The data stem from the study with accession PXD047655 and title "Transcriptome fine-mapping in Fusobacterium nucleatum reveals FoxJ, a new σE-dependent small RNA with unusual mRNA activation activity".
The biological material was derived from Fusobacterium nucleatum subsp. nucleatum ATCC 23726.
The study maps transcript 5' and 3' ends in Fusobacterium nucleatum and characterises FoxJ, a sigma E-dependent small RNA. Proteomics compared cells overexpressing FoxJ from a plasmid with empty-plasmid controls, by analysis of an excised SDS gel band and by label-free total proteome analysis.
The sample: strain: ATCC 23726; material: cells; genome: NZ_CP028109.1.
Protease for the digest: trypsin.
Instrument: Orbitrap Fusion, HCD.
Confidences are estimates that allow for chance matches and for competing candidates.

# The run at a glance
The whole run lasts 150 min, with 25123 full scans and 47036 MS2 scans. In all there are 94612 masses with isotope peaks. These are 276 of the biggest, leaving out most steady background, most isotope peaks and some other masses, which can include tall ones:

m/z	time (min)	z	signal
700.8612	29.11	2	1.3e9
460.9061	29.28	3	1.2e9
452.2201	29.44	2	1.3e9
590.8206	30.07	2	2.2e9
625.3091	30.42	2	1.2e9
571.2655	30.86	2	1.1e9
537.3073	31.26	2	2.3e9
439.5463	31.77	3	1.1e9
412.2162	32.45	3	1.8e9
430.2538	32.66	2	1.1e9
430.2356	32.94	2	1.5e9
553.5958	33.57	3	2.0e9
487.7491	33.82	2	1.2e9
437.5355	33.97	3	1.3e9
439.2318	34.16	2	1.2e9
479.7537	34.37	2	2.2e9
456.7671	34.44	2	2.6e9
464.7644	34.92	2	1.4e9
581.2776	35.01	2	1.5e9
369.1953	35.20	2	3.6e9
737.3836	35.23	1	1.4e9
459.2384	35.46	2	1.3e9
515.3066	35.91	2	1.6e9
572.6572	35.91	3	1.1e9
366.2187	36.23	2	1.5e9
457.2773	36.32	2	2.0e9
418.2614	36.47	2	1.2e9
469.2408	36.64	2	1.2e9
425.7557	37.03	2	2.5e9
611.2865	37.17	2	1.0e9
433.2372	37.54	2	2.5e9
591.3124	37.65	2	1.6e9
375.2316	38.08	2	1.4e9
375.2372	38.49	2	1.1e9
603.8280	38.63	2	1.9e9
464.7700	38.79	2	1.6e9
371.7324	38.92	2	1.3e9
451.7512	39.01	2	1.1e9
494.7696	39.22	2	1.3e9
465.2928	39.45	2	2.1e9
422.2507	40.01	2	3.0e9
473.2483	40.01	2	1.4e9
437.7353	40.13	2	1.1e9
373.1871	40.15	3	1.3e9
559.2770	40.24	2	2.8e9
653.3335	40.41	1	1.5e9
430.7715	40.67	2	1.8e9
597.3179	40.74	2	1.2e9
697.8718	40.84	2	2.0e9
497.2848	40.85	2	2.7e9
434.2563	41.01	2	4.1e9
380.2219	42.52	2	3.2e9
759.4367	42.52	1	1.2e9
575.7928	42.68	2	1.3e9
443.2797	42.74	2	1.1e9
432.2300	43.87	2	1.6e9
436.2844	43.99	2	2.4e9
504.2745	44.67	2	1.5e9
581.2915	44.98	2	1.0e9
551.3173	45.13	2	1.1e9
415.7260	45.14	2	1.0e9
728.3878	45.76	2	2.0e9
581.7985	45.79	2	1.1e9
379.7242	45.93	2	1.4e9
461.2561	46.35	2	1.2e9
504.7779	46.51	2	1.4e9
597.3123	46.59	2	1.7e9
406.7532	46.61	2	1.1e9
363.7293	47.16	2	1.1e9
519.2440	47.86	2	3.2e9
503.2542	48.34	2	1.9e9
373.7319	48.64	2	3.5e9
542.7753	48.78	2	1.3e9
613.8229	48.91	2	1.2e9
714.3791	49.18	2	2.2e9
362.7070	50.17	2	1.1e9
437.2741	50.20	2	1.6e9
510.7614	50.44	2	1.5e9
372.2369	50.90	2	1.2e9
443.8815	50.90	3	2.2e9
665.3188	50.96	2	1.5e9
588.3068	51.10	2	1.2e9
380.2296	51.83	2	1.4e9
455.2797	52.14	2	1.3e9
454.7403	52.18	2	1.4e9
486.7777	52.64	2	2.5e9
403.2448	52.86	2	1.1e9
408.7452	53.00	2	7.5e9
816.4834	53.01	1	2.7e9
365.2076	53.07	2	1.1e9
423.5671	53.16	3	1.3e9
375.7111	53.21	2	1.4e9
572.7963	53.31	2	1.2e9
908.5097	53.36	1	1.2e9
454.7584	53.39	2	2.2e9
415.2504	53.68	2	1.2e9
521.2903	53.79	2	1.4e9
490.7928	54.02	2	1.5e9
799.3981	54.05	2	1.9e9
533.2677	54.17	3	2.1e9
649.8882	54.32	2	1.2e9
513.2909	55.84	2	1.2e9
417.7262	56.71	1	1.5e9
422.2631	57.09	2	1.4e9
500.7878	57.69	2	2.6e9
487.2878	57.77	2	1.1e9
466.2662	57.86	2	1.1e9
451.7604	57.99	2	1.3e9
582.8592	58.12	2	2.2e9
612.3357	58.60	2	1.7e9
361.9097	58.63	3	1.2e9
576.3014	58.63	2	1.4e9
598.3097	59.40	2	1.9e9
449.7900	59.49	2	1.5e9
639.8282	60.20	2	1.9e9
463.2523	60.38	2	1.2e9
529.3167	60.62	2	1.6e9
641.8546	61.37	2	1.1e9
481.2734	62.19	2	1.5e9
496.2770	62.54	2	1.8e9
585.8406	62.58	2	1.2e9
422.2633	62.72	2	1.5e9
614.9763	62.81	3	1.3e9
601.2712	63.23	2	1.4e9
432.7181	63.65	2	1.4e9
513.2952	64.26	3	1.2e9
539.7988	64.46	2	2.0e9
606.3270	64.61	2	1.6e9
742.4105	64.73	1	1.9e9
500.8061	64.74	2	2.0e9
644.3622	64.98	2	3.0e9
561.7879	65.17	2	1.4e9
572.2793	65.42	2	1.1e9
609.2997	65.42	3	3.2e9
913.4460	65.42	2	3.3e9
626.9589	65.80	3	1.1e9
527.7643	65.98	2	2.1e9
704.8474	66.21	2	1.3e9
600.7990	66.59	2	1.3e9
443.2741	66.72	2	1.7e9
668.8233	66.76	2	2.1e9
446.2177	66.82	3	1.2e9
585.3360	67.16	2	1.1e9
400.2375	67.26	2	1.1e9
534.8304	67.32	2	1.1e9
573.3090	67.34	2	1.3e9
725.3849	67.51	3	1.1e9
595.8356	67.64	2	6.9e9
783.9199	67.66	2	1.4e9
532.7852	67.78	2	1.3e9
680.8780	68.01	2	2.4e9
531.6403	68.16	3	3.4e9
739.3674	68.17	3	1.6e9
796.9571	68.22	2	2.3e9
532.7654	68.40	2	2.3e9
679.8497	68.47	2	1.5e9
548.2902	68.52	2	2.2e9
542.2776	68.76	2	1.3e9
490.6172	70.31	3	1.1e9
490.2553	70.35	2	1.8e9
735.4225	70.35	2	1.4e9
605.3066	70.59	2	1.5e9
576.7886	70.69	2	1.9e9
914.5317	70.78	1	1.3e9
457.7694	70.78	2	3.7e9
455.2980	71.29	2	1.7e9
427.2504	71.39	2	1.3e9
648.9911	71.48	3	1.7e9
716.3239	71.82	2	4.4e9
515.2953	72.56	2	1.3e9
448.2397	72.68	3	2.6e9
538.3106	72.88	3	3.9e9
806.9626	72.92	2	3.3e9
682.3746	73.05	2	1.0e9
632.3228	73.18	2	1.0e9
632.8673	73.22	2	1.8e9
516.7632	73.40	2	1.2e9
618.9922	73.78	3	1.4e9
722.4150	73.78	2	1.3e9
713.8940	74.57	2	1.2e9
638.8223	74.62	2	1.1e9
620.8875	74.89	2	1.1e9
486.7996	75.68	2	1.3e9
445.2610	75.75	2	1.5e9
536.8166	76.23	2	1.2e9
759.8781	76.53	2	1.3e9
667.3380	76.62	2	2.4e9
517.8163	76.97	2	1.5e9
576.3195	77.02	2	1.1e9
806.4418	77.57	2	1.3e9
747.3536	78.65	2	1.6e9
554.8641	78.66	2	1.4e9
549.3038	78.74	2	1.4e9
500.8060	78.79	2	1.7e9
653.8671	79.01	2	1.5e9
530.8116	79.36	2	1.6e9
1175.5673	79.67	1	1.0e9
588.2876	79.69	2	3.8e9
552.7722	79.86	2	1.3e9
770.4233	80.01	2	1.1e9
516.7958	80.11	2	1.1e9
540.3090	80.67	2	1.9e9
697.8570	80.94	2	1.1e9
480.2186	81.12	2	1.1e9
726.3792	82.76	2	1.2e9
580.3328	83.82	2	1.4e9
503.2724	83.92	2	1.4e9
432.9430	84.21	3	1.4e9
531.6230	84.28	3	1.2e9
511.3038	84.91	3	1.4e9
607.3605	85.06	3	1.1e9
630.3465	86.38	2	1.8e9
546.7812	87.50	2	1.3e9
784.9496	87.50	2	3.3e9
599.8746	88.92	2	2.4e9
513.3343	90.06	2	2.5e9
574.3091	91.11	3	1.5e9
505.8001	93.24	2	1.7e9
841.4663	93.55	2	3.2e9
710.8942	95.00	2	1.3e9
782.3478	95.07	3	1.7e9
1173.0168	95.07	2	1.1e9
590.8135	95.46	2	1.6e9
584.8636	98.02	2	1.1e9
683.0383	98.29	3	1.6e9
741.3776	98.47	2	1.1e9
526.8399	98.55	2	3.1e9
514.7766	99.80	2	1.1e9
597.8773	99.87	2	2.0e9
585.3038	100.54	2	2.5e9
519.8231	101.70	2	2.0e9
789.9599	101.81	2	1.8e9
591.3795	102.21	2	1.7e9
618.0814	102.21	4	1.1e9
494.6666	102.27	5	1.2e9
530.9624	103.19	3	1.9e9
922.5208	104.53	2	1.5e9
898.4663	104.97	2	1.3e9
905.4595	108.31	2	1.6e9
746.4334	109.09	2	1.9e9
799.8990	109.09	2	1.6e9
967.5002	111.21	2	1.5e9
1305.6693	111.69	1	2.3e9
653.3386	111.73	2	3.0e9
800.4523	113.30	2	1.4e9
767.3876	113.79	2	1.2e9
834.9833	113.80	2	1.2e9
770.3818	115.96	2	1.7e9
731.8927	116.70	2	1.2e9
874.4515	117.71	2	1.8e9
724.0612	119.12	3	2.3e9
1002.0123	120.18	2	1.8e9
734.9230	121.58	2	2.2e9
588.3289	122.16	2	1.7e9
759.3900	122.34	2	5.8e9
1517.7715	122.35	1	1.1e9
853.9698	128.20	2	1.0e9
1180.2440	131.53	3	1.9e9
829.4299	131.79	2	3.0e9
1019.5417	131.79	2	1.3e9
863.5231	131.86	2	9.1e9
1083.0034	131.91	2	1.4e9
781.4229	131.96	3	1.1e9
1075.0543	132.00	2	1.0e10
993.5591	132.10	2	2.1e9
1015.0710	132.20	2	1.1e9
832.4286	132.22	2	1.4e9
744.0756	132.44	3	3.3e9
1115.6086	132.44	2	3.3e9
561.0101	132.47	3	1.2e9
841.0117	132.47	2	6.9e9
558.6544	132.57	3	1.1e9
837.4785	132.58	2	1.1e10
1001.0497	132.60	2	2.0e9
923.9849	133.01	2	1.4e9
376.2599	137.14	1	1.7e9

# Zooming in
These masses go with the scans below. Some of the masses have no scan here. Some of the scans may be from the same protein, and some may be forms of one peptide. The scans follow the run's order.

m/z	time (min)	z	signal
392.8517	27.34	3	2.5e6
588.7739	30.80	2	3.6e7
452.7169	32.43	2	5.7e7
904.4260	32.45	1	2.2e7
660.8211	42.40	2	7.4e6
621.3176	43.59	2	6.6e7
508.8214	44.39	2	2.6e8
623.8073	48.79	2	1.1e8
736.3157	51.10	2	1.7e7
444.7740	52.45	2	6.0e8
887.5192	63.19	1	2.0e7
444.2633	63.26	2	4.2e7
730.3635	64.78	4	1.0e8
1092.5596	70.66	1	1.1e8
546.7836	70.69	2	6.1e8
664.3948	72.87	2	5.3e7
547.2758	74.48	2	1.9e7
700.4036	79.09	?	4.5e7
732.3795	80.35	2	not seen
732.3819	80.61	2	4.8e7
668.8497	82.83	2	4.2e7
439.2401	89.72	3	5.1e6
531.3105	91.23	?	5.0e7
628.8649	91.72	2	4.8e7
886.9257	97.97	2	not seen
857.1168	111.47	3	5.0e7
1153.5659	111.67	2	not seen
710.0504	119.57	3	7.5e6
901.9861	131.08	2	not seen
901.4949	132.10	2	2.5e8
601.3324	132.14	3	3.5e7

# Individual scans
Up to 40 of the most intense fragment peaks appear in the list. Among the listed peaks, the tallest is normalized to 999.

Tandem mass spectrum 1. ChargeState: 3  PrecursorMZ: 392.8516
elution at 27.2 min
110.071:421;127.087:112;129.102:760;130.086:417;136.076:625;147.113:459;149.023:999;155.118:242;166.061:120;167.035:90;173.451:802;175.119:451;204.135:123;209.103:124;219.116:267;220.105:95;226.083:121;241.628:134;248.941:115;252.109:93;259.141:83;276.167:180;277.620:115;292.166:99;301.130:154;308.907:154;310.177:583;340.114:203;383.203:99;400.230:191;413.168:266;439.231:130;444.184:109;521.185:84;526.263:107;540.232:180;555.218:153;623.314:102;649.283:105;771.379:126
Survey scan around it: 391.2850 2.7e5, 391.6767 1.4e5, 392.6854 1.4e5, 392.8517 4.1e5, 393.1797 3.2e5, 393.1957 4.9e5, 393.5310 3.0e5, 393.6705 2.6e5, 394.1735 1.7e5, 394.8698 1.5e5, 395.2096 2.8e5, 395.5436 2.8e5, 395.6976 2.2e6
Best match: [Gln->pyro-Glu]-QNGRDPSYTR
Match probability: 99%
Next best: none
Protein: Outer membrane protein, OMP85 family (HMPREF0397_1768, D5REY3)
Peak assignments: [(136.076, "immonium Y"), (175.119, "y(1)+"), (220.105, "b(4)++"), (226.083, "b(2)+"), (259.141, "y(2)-NH3+"), (276.167, "y(2)+"), (277.620, "b(5)++"), (439.231, "y(3)+"), (526.263, "y(4)+"), (623.314, "y(5)+")]

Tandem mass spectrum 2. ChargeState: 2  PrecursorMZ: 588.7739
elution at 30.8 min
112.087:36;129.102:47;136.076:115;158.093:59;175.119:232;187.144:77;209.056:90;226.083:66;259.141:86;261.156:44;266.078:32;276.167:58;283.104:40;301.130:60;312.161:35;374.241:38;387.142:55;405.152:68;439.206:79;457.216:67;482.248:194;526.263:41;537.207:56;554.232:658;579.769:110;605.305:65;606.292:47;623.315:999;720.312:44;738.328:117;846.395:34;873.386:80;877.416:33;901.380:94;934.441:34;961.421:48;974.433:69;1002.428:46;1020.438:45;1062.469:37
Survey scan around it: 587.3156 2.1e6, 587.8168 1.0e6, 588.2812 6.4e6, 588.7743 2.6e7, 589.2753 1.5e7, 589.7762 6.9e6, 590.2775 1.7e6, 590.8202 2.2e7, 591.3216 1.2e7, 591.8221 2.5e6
The same neutral mass as scan 1, in a different charge state, but 4 min later. Shared peaks include that scan's b(2)+, y(1)+, y(2)+, y(4)+ and y(5)+.
Best match: [Gln->pyro-Glu]-QNGRDPSYTR
Match probability: 99%
Next best: none
Protein: Outer membrane protein, OMP85 family (HMPREF0397_1768, D5REY3)
Peak assignments: [(112.087, "immonium R-NH3"), (136.076, "immonium Y"), (158.093, "y(1)-NH3+"), (175.119, "y(1)+"), (209.056, "b(2)-NH3+"), (226.083, "b(2)+"), (259.141, "y(2)-NH3+"), (266.078, "b(3)-NH3+"), (276.167, "y(2)+"), (283.104, "b(3)+"), (312.161, "y(5)++"), (439.206, "b(4)+"), (526.263, "y(4)+"), (537.207, "b(5)-NH3+"), (554.232, "b(5)+"), (579.769, "prec-H2O++"), (605.305, "y(5)-H2O+"), (606.292, "y(5)-NH3+"), (623.315, "y(5)+"), (720.312, "b(7)-H2O+"), (873.386, "a(8)+"), (877.416, "y(7)-NH3+"), (901.380, "b(8)+"), (934.441, "y(8)-NH3+"), (974.433, "a(9)+"), (1002.428, "b(9)+")]

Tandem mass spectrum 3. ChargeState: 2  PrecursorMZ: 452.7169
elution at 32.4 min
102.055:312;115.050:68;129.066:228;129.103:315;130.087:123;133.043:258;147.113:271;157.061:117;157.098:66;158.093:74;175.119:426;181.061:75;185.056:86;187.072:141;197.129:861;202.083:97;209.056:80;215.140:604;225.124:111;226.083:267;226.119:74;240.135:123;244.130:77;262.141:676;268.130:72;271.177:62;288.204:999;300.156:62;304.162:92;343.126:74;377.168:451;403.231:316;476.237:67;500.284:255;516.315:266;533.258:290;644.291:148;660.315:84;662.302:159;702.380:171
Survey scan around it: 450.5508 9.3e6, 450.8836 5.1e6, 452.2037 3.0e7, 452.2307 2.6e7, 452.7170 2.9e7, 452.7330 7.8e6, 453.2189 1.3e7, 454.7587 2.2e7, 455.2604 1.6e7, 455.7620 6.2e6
Best match: EIEGVDDK
Match probability: 99%
Next best: none
Protein: Outer membrane protein, OMP85 family (HMPREF0397_1768, D5REY3)
Peak assignments: [(102.055, "a(1)+"), (129.103, "y(1)-H2O+"), (130.087, "y(1)-NH3+"), (147.113, "y(1)+"), (215.140, "a(2)+"), (225.124, "b(2)-H2O+"), (244.130, "y(2)-H2O+"), (262.141, "y(2)+"), (300.156, "int. IEG"), (377.168, "y(3)+"), (476.237, "y(4)+"), (533.258, "y(5)+"), (644.291, "y(6)-H2O+"), (662.302, "y(6)+")]

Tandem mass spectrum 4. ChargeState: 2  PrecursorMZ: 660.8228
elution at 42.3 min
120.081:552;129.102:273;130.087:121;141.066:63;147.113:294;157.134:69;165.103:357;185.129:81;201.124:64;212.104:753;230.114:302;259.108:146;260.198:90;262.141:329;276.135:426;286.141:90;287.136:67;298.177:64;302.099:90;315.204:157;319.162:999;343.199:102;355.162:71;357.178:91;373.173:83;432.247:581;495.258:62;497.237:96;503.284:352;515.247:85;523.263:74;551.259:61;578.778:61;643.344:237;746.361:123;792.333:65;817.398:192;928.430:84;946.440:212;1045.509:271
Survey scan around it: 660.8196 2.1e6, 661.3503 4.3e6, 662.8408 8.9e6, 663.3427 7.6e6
Best match: FQVEAGH[Carbamidomethyl]AGGYK
Match probability: 75%
Next best: none
Protein: Outer membrane protein, OMP85 family (HMPREF0397_1768, D5REY3), if the peptide is right
Peak assignments: [(120.081, "immonium F"), (129.102, "y(1)-H2O+"), (130.087, "y(1)-NH3+"), (147.113, "y(1)+"), (259.108, "b(2)-NH3+"), (276.135, "b(2)+"), (357.178, "int. QVE"), (495.258, "y(5)+"), (497.237, "b(10)-H2O++"), (523.263, "y(10)++"), (578.778, "y(11)-NH3++"), (746.361, "y(7)+"), (817.398, "y(8)+"), (928.430, "y(9)-H2O+"), (946.440, "y(9)+"), (1045.509, "y(10)+")]

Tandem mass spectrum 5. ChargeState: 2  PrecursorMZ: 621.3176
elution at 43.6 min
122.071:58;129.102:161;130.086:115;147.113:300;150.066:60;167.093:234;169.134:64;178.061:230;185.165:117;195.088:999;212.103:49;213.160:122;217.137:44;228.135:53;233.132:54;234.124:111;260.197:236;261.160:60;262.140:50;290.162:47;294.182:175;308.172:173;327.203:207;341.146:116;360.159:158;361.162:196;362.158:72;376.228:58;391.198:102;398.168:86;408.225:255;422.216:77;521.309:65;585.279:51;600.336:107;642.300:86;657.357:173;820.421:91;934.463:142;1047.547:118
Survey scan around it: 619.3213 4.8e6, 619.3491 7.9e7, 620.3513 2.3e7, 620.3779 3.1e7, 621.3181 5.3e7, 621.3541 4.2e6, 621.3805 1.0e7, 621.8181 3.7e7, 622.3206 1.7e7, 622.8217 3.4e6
Best match: GHINYGPNEIK
Match probability: 99%
Next best: none
Protein: DUF4015 domain-containing protein (HMPREF0397_1175, D5RD90)
Peak assignments: [(129.102, "y(1)-H2O+"), (130.086, "y(1)-NH3+"), (147.113, "y(1)+"), (167.093, "a(2)+"), (195.088, "b(2)+"), (212.103, "int. PN"), (228.135, "int. IN"), (260.197, "y(2)+"), (290.162, "b(3)-H2O+"), (308.172, "b(3)+"), (341.146, "int. PNE"), (391.198, "int. INY"), (398.168, "int. GPNE"), (422.216, "b(4)+"), (585.279, "b(5)+"), (600.336, "y(5)+"), (642.300, "b(6)+"), (657.357, "y(6)+"), (820.421, "y(7)+"), (934.463, "y(8)+"), (1047.547, "y(9)+")]

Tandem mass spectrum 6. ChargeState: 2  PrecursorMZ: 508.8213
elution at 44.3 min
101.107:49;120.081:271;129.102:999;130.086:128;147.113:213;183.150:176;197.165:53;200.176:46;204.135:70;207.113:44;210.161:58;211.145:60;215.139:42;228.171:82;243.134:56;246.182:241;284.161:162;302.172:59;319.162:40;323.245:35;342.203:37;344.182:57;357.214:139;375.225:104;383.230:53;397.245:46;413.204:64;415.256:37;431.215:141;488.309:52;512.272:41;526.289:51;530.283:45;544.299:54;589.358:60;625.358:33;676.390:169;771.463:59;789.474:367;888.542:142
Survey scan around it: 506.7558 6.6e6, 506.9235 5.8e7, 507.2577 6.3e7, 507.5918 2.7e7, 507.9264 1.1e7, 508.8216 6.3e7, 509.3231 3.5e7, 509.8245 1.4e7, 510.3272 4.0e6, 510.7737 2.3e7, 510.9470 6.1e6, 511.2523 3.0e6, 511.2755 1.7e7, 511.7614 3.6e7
Best match: KVLSTIEVK
Match probability: 50%
Next best: KVLSTLEVK 50%
Leucine and isoleucine cannot be told apart here.
Protein: Small ribosomal subunit protein bS20 (rpsT, Q8RHW1)
Peak assignments under the best match: [(101.107, "a(1)+"), (129.102, "y(1)-H2O+"), (130.086, "y(1)-NH3+"), (147.113, "y(1)+"), (200.176, "a(2)+"), (210.161, "b(2)-H2O+"), (211.145, "b(2)-NH3+"), (215.139, "int. TI"), (228.171, "b(2)+"), (243.134, "int. IE"), (246.182, "y(2)+"), (284.161, "int. LST-H2O"), (302.172, "int. LST"), (323.245, "b(3)-H2O+"), (342.203, "int. IEV"), (344.182, "int. TIE"), (357.214, "y(3)-H2O+"), (375.225, "y(3)+"), (415.256, "int. LSTI"), (431.215, "int. STIE"), (488.309, "y(4)+"), (589.358, "y(5)+"), (676.390, "y(6)+"), (771.463, "b(7)+"), (789.474, "y(7)+"), (888.542, "y(8)+")]

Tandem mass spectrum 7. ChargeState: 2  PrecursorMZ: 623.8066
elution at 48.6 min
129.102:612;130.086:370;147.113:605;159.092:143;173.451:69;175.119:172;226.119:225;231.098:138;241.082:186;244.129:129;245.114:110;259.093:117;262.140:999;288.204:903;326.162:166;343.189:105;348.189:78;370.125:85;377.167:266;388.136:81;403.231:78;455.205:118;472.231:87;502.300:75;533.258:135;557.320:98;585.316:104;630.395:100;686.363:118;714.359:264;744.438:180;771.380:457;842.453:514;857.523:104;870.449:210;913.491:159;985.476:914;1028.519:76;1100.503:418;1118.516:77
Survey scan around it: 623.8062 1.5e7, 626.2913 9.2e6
Relative to scan 3, this peptide measures about 342.18 Da heavier. Shared peaks include that scan's y(1)+, y(2)+, y(3)+ and y(5)+.
Best match: WREIEGVDDK
Match probability: 99%
Next best: none
Protein: Outer membrane protein, OMP85 family (HMPREF0397_1768, D5REY3)
Peak assignments: [(129.102, "y(1)-H2O+"), (130.086, "y(1)-NH3+"), (147.113, "y(1)+"), (159.092, "immonium W"), (244.129, "y(2)-H2O+"), (245.114, "y(2)-NH3+"), (262.140, "y(2)+"), (326.162, "b(2)-NH3+"), (343.189, "b(2)+"), (377.167, "y(3)+"), (455.205, "b(3)-NH3+"), (472.231, "b(3)+"), (533.258, "y(5)+"), (557.320, "a(4)+"), (585.316, "b(4)+"), (686.363, "a(5)+"), (714.359, "b(5)+"), (771.380, "b(6)+"), (842.453, "a(7)+"), (870.449, "b(7)+"), (985.476, "b(8)+"), (1100.503, "b(9)+")]

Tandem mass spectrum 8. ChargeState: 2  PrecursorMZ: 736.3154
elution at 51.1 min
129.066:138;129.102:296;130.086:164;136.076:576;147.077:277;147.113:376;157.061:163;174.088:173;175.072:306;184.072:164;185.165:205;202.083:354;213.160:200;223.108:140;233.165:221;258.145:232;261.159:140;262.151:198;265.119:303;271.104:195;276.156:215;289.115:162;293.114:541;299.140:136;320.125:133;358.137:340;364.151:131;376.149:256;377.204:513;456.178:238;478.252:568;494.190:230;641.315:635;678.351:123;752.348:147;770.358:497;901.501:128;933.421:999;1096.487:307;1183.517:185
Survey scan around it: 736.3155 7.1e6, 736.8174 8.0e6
Best match: SSNSYYEYTTEK
Match probability: 99%
Next best: none
Protein: DUF4015 domain-containing protein (HMPREF0397_1175, D5RD90)
Peak assignments: [(129.102, "y(1)-H2O+"), (130.086, "y(1)-NH3+"), (136.076, "immonium Y"), (147.077, "a(2)+"), (147.113, "y(1)+"), (157.061, "b(2)-H2O+"), (174.088, "int. SN-CO"), (175.072, "b(2)+"), (184.072, "int. SN-H2O"), (202.083, "int. SN"), (258.145, "y(2)-H2O+"), (265.119, "int. YT"), (271.104, "b(3)-H2O+"), (276.156, "y(2)+"), (289.115, "b(3)+"), (293.114, "int. YE"), (358.137, "b(4)-H2O+"), (376.149, "b(4)+"), (377.204, "y(3)+"), (456.178, "int. YYE"), (478.252, "y(4)+"), (641.315, "y(5)+"), (752.348, "y(6)-H2O+"), (770.358, "y(6)+"), (933.421, "y(7)+"), (1096.487, "y(8)+"), (1183.517, "y(9)+")]

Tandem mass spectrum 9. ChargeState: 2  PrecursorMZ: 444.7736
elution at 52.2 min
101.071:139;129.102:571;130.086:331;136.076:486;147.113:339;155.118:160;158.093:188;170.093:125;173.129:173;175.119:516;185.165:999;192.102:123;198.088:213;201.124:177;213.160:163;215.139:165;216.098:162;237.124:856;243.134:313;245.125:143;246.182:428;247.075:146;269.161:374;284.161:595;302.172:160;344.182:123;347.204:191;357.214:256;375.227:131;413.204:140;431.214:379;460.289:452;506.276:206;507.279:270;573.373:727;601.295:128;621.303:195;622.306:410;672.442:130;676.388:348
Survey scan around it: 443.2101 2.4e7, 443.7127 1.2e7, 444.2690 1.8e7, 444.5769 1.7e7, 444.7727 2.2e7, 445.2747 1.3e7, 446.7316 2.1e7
Best match: VLSTIEVK
Match probability: 50%
Next best: VLSTLEVK 50%
Leucine and isoleucine cannot be told apart here.
Protein: Small ribosomal subunit protein bS20 (rpsT, Q8RHW1)
Peak assignments under the best match: [(129.102, "y(1)-H2O+"), (130.086, "y(1)-NH3+"), (147.113, "y(1)+"), (185.165, "a(2)+"), (213.160, "b(2)+"), (246.182, "y(2)+"), (284.161, "int. LST-H2O"), (302.172, "int. LST"), (344.182, "int. TIE"), (357.214, "y(3)-H2O+"), (375.227, "y(3)+"), (431.214, "int. STIE"), (676.388, "y(6)+")]
Apparently also in the isolation window: GGTVLLTAR (2+), giving y(1)+ 175.119, b(3)+ 216.098, y(3)+ 347.204, y(4)+ 460.289, y(5)+ 573.373, y(6)+ 672.442

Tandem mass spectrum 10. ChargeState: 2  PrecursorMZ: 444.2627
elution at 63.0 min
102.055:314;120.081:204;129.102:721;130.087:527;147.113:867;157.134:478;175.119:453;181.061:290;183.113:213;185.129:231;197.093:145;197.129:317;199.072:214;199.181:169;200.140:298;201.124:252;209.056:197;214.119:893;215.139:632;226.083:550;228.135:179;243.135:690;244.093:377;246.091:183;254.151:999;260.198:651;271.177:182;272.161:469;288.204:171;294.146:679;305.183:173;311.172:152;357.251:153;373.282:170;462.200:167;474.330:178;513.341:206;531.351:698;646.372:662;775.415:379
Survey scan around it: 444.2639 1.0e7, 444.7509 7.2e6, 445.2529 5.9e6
Best match: ENIGTLIK
Match probability: 99%
Next best: none
Protein: DUF4015 domain-containing protein (HMPREF0397_1175, D5RD90)
Peak assignments: [(102.055, "a(1)+"), (129.102, "y(1)-H2O+"), (130.087, "y(1)-NH3+"), (147.113, "y(1)+"), (226.083, "b(2)-H2O+"), (244.093, "b(2)+"), (254.151, "int. IGT-H2O"), (260.198, "y(2)+"), (272.161, "int. IGT"), (373.282, "y(3)+"), (474.330, "y(4)+"), (513.341, "y(5)-H2O+"), (531.351, "y(5)+")]

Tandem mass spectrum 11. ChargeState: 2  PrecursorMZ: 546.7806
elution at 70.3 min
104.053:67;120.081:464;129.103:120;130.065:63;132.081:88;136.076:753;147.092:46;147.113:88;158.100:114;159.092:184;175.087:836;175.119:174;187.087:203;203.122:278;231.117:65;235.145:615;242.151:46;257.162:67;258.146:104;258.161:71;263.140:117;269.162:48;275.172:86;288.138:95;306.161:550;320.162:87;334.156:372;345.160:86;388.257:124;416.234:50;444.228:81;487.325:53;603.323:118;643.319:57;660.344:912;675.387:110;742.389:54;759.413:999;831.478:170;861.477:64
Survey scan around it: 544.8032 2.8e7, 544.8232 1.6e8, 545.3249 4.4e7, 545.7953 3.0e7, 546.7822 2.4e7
Best match: FWVGGGNSLR
Match probability: 90%
Next best: none
Protein: Outer membrane protein, OMP85 family (HMPREF0397_1768, D5REY3)
Peak assignments: [(120.081, "immonium F"), (159.092, "immonium W"), (175.119, "y(1)+"), (306.161, "a(2)+"), (334.156, "b(2)+"), (603.323, "y(6)+"), (643.319, "y(7)-NH3+"), (660.344, "y(7)+"), (742.389, "y(8)-NH3+"), (759.413, "y(8)+")]

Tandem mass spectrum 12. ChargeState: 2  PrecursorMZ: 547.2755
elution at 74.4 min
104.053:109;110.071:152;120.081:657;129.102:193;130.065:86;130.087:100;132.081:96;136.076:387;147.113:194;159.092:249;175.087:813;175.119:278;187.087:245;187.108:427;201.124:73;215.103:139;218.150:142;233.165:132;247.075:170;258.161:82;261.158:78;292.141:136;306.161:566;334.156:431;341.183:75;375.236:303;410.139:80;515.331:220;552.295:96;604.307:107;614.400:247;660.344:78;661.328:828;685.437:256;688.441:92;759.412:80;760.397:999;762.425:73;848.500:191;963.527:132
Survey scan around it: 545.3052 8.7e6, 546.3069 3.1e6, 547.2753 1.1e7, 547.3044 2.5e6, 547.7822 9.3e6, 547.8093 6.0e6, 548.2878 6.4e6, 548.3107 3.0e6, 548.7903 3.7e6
Relative to scan 11, the neutral mass is about 0.99 Da heavier. Recurring here: scan 11's b(2)+ and y(1)+. Shifted by that mass: that scan's y(6)+ to 604.307, y(7)+ to 661.328, y(8)+ to 760.397.
Best match: FWVGGGN[Deamidated]SLR
Match probability: 95%
Next best: none
Protein: Outer membrane protein, OMP85 family (HMPREF0397_1768, D5REY3)
Peak assignments: [(120.081, "immonium F"), (159.092, "immonium W"), (175.119, "y(1)+"), (201.124, "int. SL"), (306.161, "a(2)+"), (334.156, "b(2)+"), (375.236, "y(3)+"), (604.307, "y(6)+"), (661.328, "y(7)+"), (760.397, "y(8)+")]

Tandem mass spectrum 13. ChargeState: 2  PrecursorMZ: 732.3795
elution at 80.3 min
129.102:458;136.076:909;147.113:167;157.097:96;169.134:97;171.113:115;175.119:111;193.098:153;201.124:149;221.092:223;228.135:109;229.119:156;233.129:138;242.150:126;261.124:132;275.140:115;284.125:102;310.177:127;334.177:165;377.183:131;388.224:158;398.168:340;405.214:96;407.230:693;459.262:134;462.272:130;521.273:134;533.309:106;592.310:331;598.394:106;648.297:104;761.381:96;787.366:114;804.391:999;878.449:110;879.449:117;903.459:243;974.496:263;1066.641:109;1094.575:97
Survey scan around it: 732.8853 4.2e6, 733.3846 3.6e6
Best match: GVYGLAVPDANPYK
Match probability: 99%
Next best: none
Protein: DUF4015 domain-containing protein (HMPREF0397_1175, D5RD90)
Peak assignments: [(129.102, "a(2)+"), (136.076, "immonium Y"), (147.113, "y(1)+"), (157.097, "b(2)+"), (171.113, "int. GL"), (193.098, "int. YG-CO"), (221.092, "int. YG"), (233.129, "int. PY-CO"), (242.150, "int. GLA"), (261.124, "int. PY"), (284.125, "int. PDA"), (310.177, "y(2)+"), (334.177, "int. YGL"), (377.183, "b(4)+"), (398.168, "int. PDAN"), (405.214, "int. YGLA"), (407.230, "y(3)+"), (521.273, "y(4)+"), (592.310, "y(5)+"), (787.366, "y(7)-NH3+"), (804.391, "y(7)+"), (903.459, "y(8)+"), (974.496, "y(9)+")]

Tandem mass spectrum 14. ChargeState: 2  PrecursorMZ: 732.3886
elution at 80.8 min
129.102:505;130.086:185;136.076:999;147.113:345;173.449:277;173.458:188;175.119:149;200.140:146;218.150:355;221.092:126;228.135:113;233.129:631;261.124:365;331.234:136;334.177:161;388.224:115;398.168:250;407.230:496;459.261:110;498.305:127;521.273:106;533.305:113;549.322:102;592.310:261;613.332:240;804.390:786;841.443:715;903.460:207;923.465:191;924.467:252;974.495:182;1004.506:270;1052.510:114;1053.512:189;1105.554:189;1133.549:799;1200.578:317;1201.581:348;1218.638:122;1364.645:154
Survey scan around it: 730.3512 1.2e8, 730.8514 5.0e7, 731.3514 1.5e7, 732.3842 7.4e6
The same precursor as scan 13 and at about the same time. Shared peaks include that scan's y(1)+, y(3)+, y(4)+, y(5)+, y(7)+, y(8)+ and y(9)+.
Best match: GVYGLAVPDANPYK
Match probability: 90%
Next best: none
Protein: DUF4015 domain-containing protein (HMPREF0397_1175, D5RD90)
Peak assignments: [(129.102, "a(2)+"), (130.086, "y(1)-NH3+"), (136.076, "immonium Y"), (147.113, "y(1)+"), (334.177, "int. YGL"), (398.168, "int. PDAN"), (407.230, "y(3)+"), (521.273, "y(4)+"), (592.310, "y(5)+"), (804.390, "y(7)+"), (903.460, "y(8)+"), (974.495, "y(9)+")]
Apparently also in the isolation window: IRIDDIDYEIAK (2+), giving y(2)+ 218.150, y(3)+ 331.234, b(4)+ 498.305, b(5)+ 613.332, b(7)+ 841.443, b(8)+ 1004.506, b(9)+ 1133.549

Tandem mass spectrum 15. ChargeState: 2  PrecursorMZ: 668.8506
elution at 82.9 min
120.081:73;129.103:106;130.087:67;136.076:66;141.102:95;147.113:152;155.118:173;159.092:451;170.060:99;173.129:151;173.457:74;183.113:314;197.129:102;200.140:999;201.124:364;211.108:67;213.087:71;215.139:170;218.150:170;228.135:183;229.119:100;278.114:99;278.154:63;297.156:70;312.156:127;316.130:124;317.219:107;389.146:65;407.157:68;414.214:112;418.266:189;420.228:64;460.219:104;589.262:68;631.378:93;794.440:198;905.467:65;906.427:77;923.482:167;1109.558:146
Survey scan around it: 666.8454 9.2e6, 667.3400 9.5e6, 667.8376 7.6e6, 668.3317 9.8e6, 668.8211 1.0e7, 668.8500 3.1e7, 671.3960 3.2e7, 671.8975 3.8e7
Best match: NLWEYNVTVAK
Match probability: 99%
Next best: none
Protein: DUF4015 domain-containing protein (HMPREF0397_1175, D5RD90)
Peak assignments: [(129.103, "y(1)-H2O+"), (130.087, "y(1)-NH3+"), (136.076, "immonium Y"), (147.113, "y(1)+"), (159.092, "immonium W"), (200.140, "a(2)+"), (201.124, "y(2)-NH3+"), (211.108, "b(2)-NH3+"), (218.150, "y(2)+"), (228.135, "b(2)+"), (278.114, "int. YN"), (316.130, "int. WE"), (317.219, "y(3)+"), (389.146, "int. EYN-H2O"), (407.157, "int. EYN"), (414.214, "b(3)+"), (418.266, "y(4)+"), (631.378, "y(6)+"), (794.440, "y(7)+"), (905.467, "y(8)-H2O+"), (923.482, "y(8)+"), (1109.558, "y(9)+")]

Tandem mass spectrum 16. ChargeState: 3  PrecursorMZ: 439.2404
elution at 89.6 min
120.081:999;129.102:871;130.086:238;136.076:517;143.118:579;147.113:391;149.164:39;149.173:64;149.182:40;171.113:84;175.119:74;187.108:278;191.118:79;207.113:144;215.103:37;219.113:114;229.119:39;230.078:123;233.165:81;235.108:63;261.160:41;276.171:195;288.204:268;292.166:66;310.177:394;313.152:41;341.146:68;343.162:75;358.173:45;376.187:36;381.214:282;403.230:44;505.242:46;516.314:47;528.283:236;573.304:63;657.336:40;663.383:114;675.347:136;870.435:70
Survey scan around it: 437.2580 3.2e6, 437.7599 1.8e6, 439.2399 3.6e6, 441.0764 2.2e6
Best match: GLFKN[Deamidated]NIFAYK
Match probability: 50%
Next best: GLFKNN[Deamidated]IFAYK 45%
Too few site-determining ions to place the modification firmly.
Protein: Outer membrane protein, OMP85 family (HMPREF0397_1768, D5REY3)
Peak assignments under the best match: [(120.081, "immonium F"), (129.102, "y(1)-H2O+"), (130.086, "y(1)-NH3+"), (136.076, "immonium Y"), (143.118, "a(2)+"), (147.113, "y(1)+"), (171.113, "b(2)+"), (191.118, "int. FA-CO"), (207.113, "int. AY-CO"), (219.113, "int. FA"), (230.078, "int. N[Deamidated]N"), (233.165, "int. LF-CO"), (235.108, "int. AY"), (261.160, "int. LF"), (276.171, "int. FK"), (292.166, "y(2)-H2O+"), (310.177, "y(2)+"), (343.162, "int. N[Deamidated]NI"), (358.173, "int. KN[Deamidated]N"), (381.214, "y(3)+"), (505.242, "int. FKN[Deamidated]N"), (528.283, "y(4)+"), (573.304, "y(9)++"), (657.336, "b(6)-H2O+"), (675.347, "b(6)+"), (870.435, "y(7)+")]

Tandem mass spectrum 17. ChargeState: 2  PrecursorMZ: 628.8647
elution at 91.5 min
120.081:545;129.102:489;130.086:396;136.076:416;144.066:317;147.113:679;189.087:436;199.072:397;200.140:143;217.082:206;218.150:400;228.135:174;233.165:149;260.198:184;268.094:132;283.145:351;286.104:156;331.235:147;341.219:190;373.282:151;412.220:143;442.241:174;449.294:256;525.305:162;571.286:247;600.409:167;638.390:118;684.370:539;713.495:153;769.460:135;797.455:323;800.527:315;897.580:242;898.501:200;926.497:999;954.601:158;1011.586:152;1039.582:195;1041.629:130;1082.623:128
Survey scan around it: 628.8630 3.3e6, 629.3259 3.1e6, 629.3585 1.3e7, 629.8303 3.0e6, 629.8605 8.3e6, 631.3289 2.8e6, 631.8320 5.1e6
Best match: GRLDELIELAK
Match probability: 99%
Next best: none
Protein: DUF4015 domain-containing protein (HMPREF0397_1175, D5RD90)
Peak assignments: [(129.102, "y(1)-H2O+"), (130.086, "y(1)-NH3+"), (147.113, "y(1)+"), (200.140, "y(2)-H2O+"), (218.150, "y(2)+"), (331.235, "y(3)+"), (442.241, "b(4)+"), (571.286, "b(5)+"), (684.370, "b(6)+"), (769.460, "a(7)+"), (797.455, "b(7)+"), (898.501, "a(8)+"), (926.497, "b(8)+"), (1011.586, "a(9)+"), (1039.582, "b(9)+")]
Apparently also in the isolation window: DTSGPSLNILIK (2+), giving b(2)+ 217.082, y(2)+ 260.198, y(3)+ 373.282, y(5)+ 600.409, y(6)+ 713.495, y(7)+ 800.527, y(8)+ 897.580, y(9)+ 954.601, y(10)+ 1041.629

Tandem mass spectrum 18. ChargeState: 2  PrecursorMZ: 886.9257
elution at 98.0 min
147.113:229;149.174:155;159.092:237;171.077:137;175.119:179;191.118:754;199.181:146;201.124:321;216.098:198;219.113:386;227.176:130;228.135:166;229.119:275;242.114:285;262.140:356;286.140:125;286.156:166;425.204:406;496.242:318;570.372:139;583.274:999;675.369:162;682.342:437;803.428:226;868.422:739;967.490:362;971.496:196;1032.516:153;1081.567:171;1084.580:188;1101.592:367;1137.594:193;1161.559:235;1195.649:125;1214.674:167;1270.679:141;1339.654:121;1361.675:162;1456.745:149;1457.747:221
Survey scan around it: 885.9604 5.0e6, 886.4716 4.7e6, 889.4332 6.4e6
Best match: AFTNSDGLVWVSAYDK
Match probability: 99%
Next best: none
Protein: DUF4015 domain-containing protein (HMPREF0397_1175, D5RD90)
Peak assignments: [(147.113, "y(1)+"), (159.092, "immonium W"), (191.118, "a(2)+"), (216.098, "int. TN"), (219.113, "b(2)+"), (262.140, "y(2)+"), (286.140, "int. DGL"), (286.156, "int. VW"), (425.204, "y(3)+"), (496.242, "y(4)+"), (583.274, "y(5)+"), (682.342, "y(6)+"), (868.422, "y(7)+"), (967.490, "y(8)+"), (1137.594, "y(10)+"), (1339.654, "y(12)+")]

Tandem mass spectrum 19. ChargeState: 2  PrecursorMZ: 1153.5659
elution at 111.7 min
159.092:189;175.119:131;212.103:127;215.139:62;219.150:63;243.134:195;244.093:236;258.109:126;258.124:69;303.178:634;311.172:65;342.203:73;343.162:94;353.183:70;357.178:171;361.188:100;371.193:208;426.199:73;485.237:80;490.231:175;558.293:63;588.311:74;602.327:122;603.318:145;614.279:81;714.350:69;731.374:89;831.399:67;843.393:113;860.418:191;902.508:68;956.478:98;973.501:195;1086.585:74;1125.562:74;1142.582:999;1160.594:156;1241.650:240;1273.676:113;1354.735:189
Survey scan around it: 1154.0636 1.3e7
Best match: VAWMEDGYLVPTLNEAVDQR
Match probability: 90%
Next best: none
Protein: DUF4015 domain-containing protein (HMPREF0397_1175, D5RD90)
Peak assignments: [(159.092, "immonium W"), (175.119, "y(1)+"), (215.139, "int. TL"), (244.093, "int. NE"), (258.124, "int. AW"), (303.178, "y(2)+"), (343.162, "int. VDQ"), (357.178, "int. LNE"), (588.311, "y(5)+"), (831.399, "y(7)+"), (1125.562, "y(10)-NH3+"), (1142.582, "y(10)+"), (1241.650, "y(11)+"), (1354.735, "y(12)+")]

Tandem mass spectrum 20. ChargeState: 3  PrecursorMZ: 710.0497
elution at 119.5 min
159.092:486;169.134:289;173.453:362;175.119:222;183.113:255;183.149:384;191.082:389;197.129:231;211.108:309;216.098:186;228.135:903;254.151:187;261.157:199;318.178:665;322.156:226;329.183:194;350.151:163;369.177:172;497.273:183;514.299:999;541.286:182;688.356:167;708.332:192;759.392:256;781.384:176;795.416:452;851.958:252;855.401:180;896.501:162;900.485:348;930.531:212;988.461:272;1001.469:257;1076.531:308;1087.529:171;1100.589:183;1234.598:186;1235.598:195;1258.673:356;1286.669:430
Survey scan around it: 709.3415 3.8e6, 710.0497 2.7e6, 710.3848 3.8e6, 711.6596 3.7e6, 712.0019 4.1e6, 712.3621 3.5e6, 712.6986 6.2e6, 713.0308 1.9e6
Best match: LNTPIGPLRFDFGWPVGNK
Match probability: 90%
Next best: none
Protein: Outer membrane protein, OMP85 family (HMPREF0397_1768, D5REY3)
Peak assignments: [(159.092, "immonium W"), (169.134, "int. PV-CO"), (197.129, "int. PV"), (211.108, "b(2)-NH3+"), (216.098, "int. NT"), (228.135, "b(2)+"), (254.151, "int. PVG"), (261.157, "y(2)+"), (318.178, "y(3)+"), (329.183, "b(3)+"), (497.273, "y(5)-NH3+"), (514.299, "y(5)+"), (795.416, "y(14)++"), (851.958, "y(15)++"), (900.485, "y(16)++")]

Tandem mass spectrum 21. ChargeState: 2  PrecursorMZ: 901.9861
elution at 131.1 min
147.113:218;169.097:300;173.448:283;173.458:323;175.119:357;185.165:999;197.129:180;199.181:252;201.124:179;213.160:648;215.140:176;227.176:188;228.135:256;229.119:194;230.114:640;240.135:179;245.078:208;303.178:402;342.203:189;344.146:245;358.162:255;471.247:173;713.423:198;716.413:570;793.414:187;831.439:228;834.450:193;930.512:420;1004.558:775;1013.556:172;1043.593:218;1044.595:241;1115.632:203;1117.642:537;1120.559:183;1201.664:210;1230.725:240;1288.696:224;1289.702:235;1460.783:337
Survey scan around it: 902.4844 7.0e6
Best match: TQLN[Deamidated]DIIGLVVFADAGR
Match probability: 50%
Next best: TQLN[Deamidated]DIIGIVVFADAGR 50%
Leucine and isoleucine cannot be told apart here.
Protein: Outer membrane protein, OMP85 family (HMPREF0397_1768, D5REY3)
Peak assignments under the best match: [(175.119, "y(1)+"), (230.114, "b(2)+"), (303.178, "y(3)+"), (342.203, "int. DII"), (344.146, "int. LN[Deamidated]D"), (834.450, "y(8)+"), (930.512, "y(9)-NH3+"), (1004.558, "y(10)+"), (1117.642, "y(11)+"), (1230.725, "y(12)+"), (1460.783, "y(14)+")]

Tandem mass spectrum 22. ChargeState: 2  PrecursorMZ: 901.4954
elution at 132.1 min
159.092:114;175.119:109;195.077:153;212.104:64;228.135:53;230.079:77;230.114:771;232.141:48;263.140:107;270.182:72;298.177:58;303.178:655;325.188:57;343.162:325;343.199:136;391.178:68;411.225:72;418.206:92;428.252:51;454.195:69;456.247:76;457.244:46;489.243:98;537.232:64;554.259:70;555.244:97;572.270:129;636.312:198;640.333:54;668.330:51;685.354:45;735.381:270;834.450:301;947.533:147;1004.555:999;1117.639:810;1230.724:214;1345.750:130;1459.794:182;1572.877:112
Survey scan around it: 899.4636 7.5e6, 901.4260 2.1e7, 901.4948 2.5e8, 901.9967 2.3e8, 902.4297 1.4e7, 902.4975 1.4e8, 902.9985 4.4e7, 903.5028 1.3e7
Best match: TQLNDIIGLVVFADAGR
Match probability: 50%
Next best: TQLNDIIGIVVFADAGR 50%
Leucine and isoleucine cannot be told apart here.
Protein: Outer membrane protein, OMP85 family (HMPREF0397_1768, D5REY3)
Peak assignments under the best match: [(175.119, "y(1)+"), (212.104, "b(2)-H2O+"), (228.135, "int. LN"), (230.079, "int. ND"), (230.114, "b(2)+"), (232.141, "y(2)+"), (270.182, "int. GLV"), (303.178, "y(3)+"), (325.188, "b(3)-H2O+"), (343.162, "int. LND"), (343.199, "b(3)+"), (418.206, "y(4)+"), (456.247, "int. LNDI"), (457.244, "b(4)+"), (489.243, "y(5)+"), (554.259, "b(5)-H2O+"), (555.244, "b(5)-NH3+"), (572.270, "b(5)+"), (636.312, "y(6)+"), (668.330, "b(6)-NH3+"), (685.354, "b(6)+"), (735.381, "y(7)+"), (834.450, "y(8)+"), (947.533, "y(9)+"), (1004.555, "y(10)+"), (1117.639, "y(11)+"), (1230.724, "y(12)+"), (1345.750, "y(13)+"), (1459.794, "y(14)+"), (1572.877, "y(15)+")]

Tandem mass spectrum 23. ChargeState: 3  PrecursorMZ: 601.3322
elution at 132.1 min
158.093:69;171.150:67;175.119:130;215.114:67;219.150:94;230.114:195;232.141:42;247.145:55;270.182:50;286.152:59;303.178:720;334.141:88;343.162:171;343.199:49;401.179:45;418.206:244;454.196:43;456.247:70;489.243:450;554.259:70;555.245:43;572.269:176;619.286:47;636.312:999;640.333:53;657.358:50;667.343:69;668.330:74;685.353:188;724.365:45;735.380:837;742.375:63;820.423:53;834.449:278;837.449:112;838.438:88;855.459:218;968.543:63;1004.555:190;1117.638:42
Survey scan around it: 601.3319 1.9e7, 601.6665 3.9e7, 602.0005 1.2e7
Best match: TQLNDIIGLVVFADAGR
Match probability: 50%
Next best: TQLNDIIGIVVFADAGR 50%
Leucine and isoleucine cannot be told apart here.
Protein: Outer membrane protein, OMP85 family (HMPREF0397_1768, D5REY3)
Peak assignments under the best match: [(158.093, "y(1)-NH3+"), (175.119, "y(1)+"), (215.114, "y(2)-NH3+"), (219.150, "int. VF-CO"), (230.114, "b(2)+"), (232.141, "y(2)+"), (247.145, "int. VF"), (270.182, "int. GLV"), (286.152, "y(3)-NH3+"), (303.178, "y(3)+"), (334.141, "int. FAD"), (343.162, "int. LND"), (343.199, "b(3)+"), (401.179, "y(4)-NH3+"), (418.206, "y(4)+"), (456.247, "int. LNDI"), (489.243, "y(5)+"), (554.259, "b(5)-H2O+"), (555.245, "b(5)-NH3+"), (572.269, "b(5)+"), (619.286, "y(6)-NH3+"), (636.312, "y(6)+"), (657.358, "a(6)+"), (667.343, "b(6)-H2O+"), (668.330, "b(6)-NH3+"), (685.353, "b(6)+"), (735.380, "y(7)+"), (834.449, "y(8)+"), (837.449, "b(8)-H2O+"), (838.438, "b(8)-NH3+"), (855.459, "b(8)+"), (968.543, "b(9)+"), (1004.555, "y(10)+"), (1117.638, "y(11)+")]

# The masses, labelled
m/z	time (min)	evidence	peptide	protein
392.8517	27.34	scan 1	[Gln->pyro-Glu]-QNGRDPSYTR	Outer membrane protein, OMP85 family (D5REY3)
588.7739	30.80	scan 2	[Gln->pyro-Glu]-QNGRDPSYTR	Outer membrane protein, OMP85 family (D5REY3)
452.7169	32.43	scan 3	EIEGVDDK	Outer membrane protein, OMP85 family (D5REY3)
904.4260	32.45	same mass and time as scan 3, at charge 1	EIEGVDDK	Outer membrane protein, OMP85 family (D5REY3)
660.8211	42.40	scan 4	FQVEAGH[Carbamidomethyl]AGGYK (uncertain)	Outer membrane protein, OMP85 family (D5REY3), if the peptide is right
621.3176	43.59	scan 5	GHINYGPNEIK	DUF4015 domain-containing protein (D5RD90)
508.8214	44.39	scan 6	KVLSTIEVK (I or L uncertain)	rpsT
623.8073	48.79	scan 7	WREIEGVDDK	Outer membrane protein, OMP85 family (D5REY3)
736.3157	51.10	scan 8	SSNSYYEYTTEK	DUF4015 domain-containing protein (D5RD90)
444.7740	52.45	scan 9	VLSTIEVK (I or L uncertain)	rpsT
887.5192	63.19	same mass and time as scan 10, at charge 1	ENIGTLIK	DUF4015 domain-containing protein (D5RD90)
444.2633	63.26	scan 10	ENIGTLIK	DUF4015 domain-containing protein (D5RD90)
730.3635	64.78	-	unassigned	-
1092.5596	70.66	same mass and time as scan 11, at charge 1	FWVGGGNSLR	Outer membrane protein, OMP85 family (D5REY3)
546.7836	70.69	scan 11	FWVGGGNSLR	Outer membrane protein, OMP85 family (D5REY3)
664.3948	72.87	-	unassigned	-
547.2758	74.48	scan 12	FWVGGGN[Deamidated]SLR	Outer membrane protein, OMP85 family (D5REY3)
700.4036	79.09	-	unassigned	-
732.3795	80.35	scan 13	GVYGLAVPDANPYK	DUF4015 domain-containing protein (D5RD90)
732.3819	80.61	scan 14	GVYGLAVPDANPYK	DUF4015 domain-containing protein (D5RD90)
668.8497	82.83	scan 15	NLWEYNVTVAK	DUF4015 domain-containing protein (D5RD90)
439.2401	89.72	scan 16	GLFKN[Deamidated]NIFAYK (site uncertain)	Outer membrane protein, OMP85 family (D5REY3)
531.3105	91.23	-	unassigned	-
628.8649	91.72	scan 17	GRLDELIELAK	DUF4015 domain-containing protein (D5RD90)
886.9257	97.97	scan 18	AFTNSDGLVWVSAYDK	DUF4015 domain-containing protein (D5RD90)
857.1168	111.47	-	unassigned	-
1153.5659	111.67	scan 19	VAWMEDGYLVPTLNEAVDQR	DUF4015 domain-containing protein (D5RD90)
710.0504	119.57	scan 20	LNTPIGPLRFDFGWPVGNK	Outer membrane protein, OMP85 family (D5REY3)
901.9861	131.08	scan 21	TQLN[Deamidated]DIIGLVVFADAGR (I or L uncertain)	Outer membrane protein, OMP85 family (D5REY3)
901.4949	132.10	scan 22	TQLNDIIGLVVFADAGR (I or L uncertain)	Outer membrane protein, OMP85 family (D5REY3)
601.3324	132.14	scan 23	TQLNDIIGLVVFADAGR (I or L uncertain)	Outer membrane protein, OMP85 family (D5REY3)

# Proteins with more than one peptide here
- Scans 1, 2, 3, 7, 11, 12, 16, 20, 21, 22 and 23: 7 peptides of Outer membrane protein, OMP85 family (HMPREF0397_1768, D5REY3). These scans cover residues 498-507, 564-574, 590-599, 620-636, 640-649 and 668-686 of its 702 residues. Scan 4 may belong here too.
- Scans 5, 8, 10, 13, 14, 15, 17, 18 and 19: 8 peptides of DUF4015 domain-containing protein (HMPREF0397_1175, D5RD90). These scans cover residues 30-41, 52-59, 102-121, 157-167, 252-278, 382-395 and 431-441 of its 468 residues.
- Scans 6 and 9: 2 peptides of Small ribosomal subunit protein bS20 (rpsT, Q8RHW1). These scans cover residues 34-42 of its 90 residues.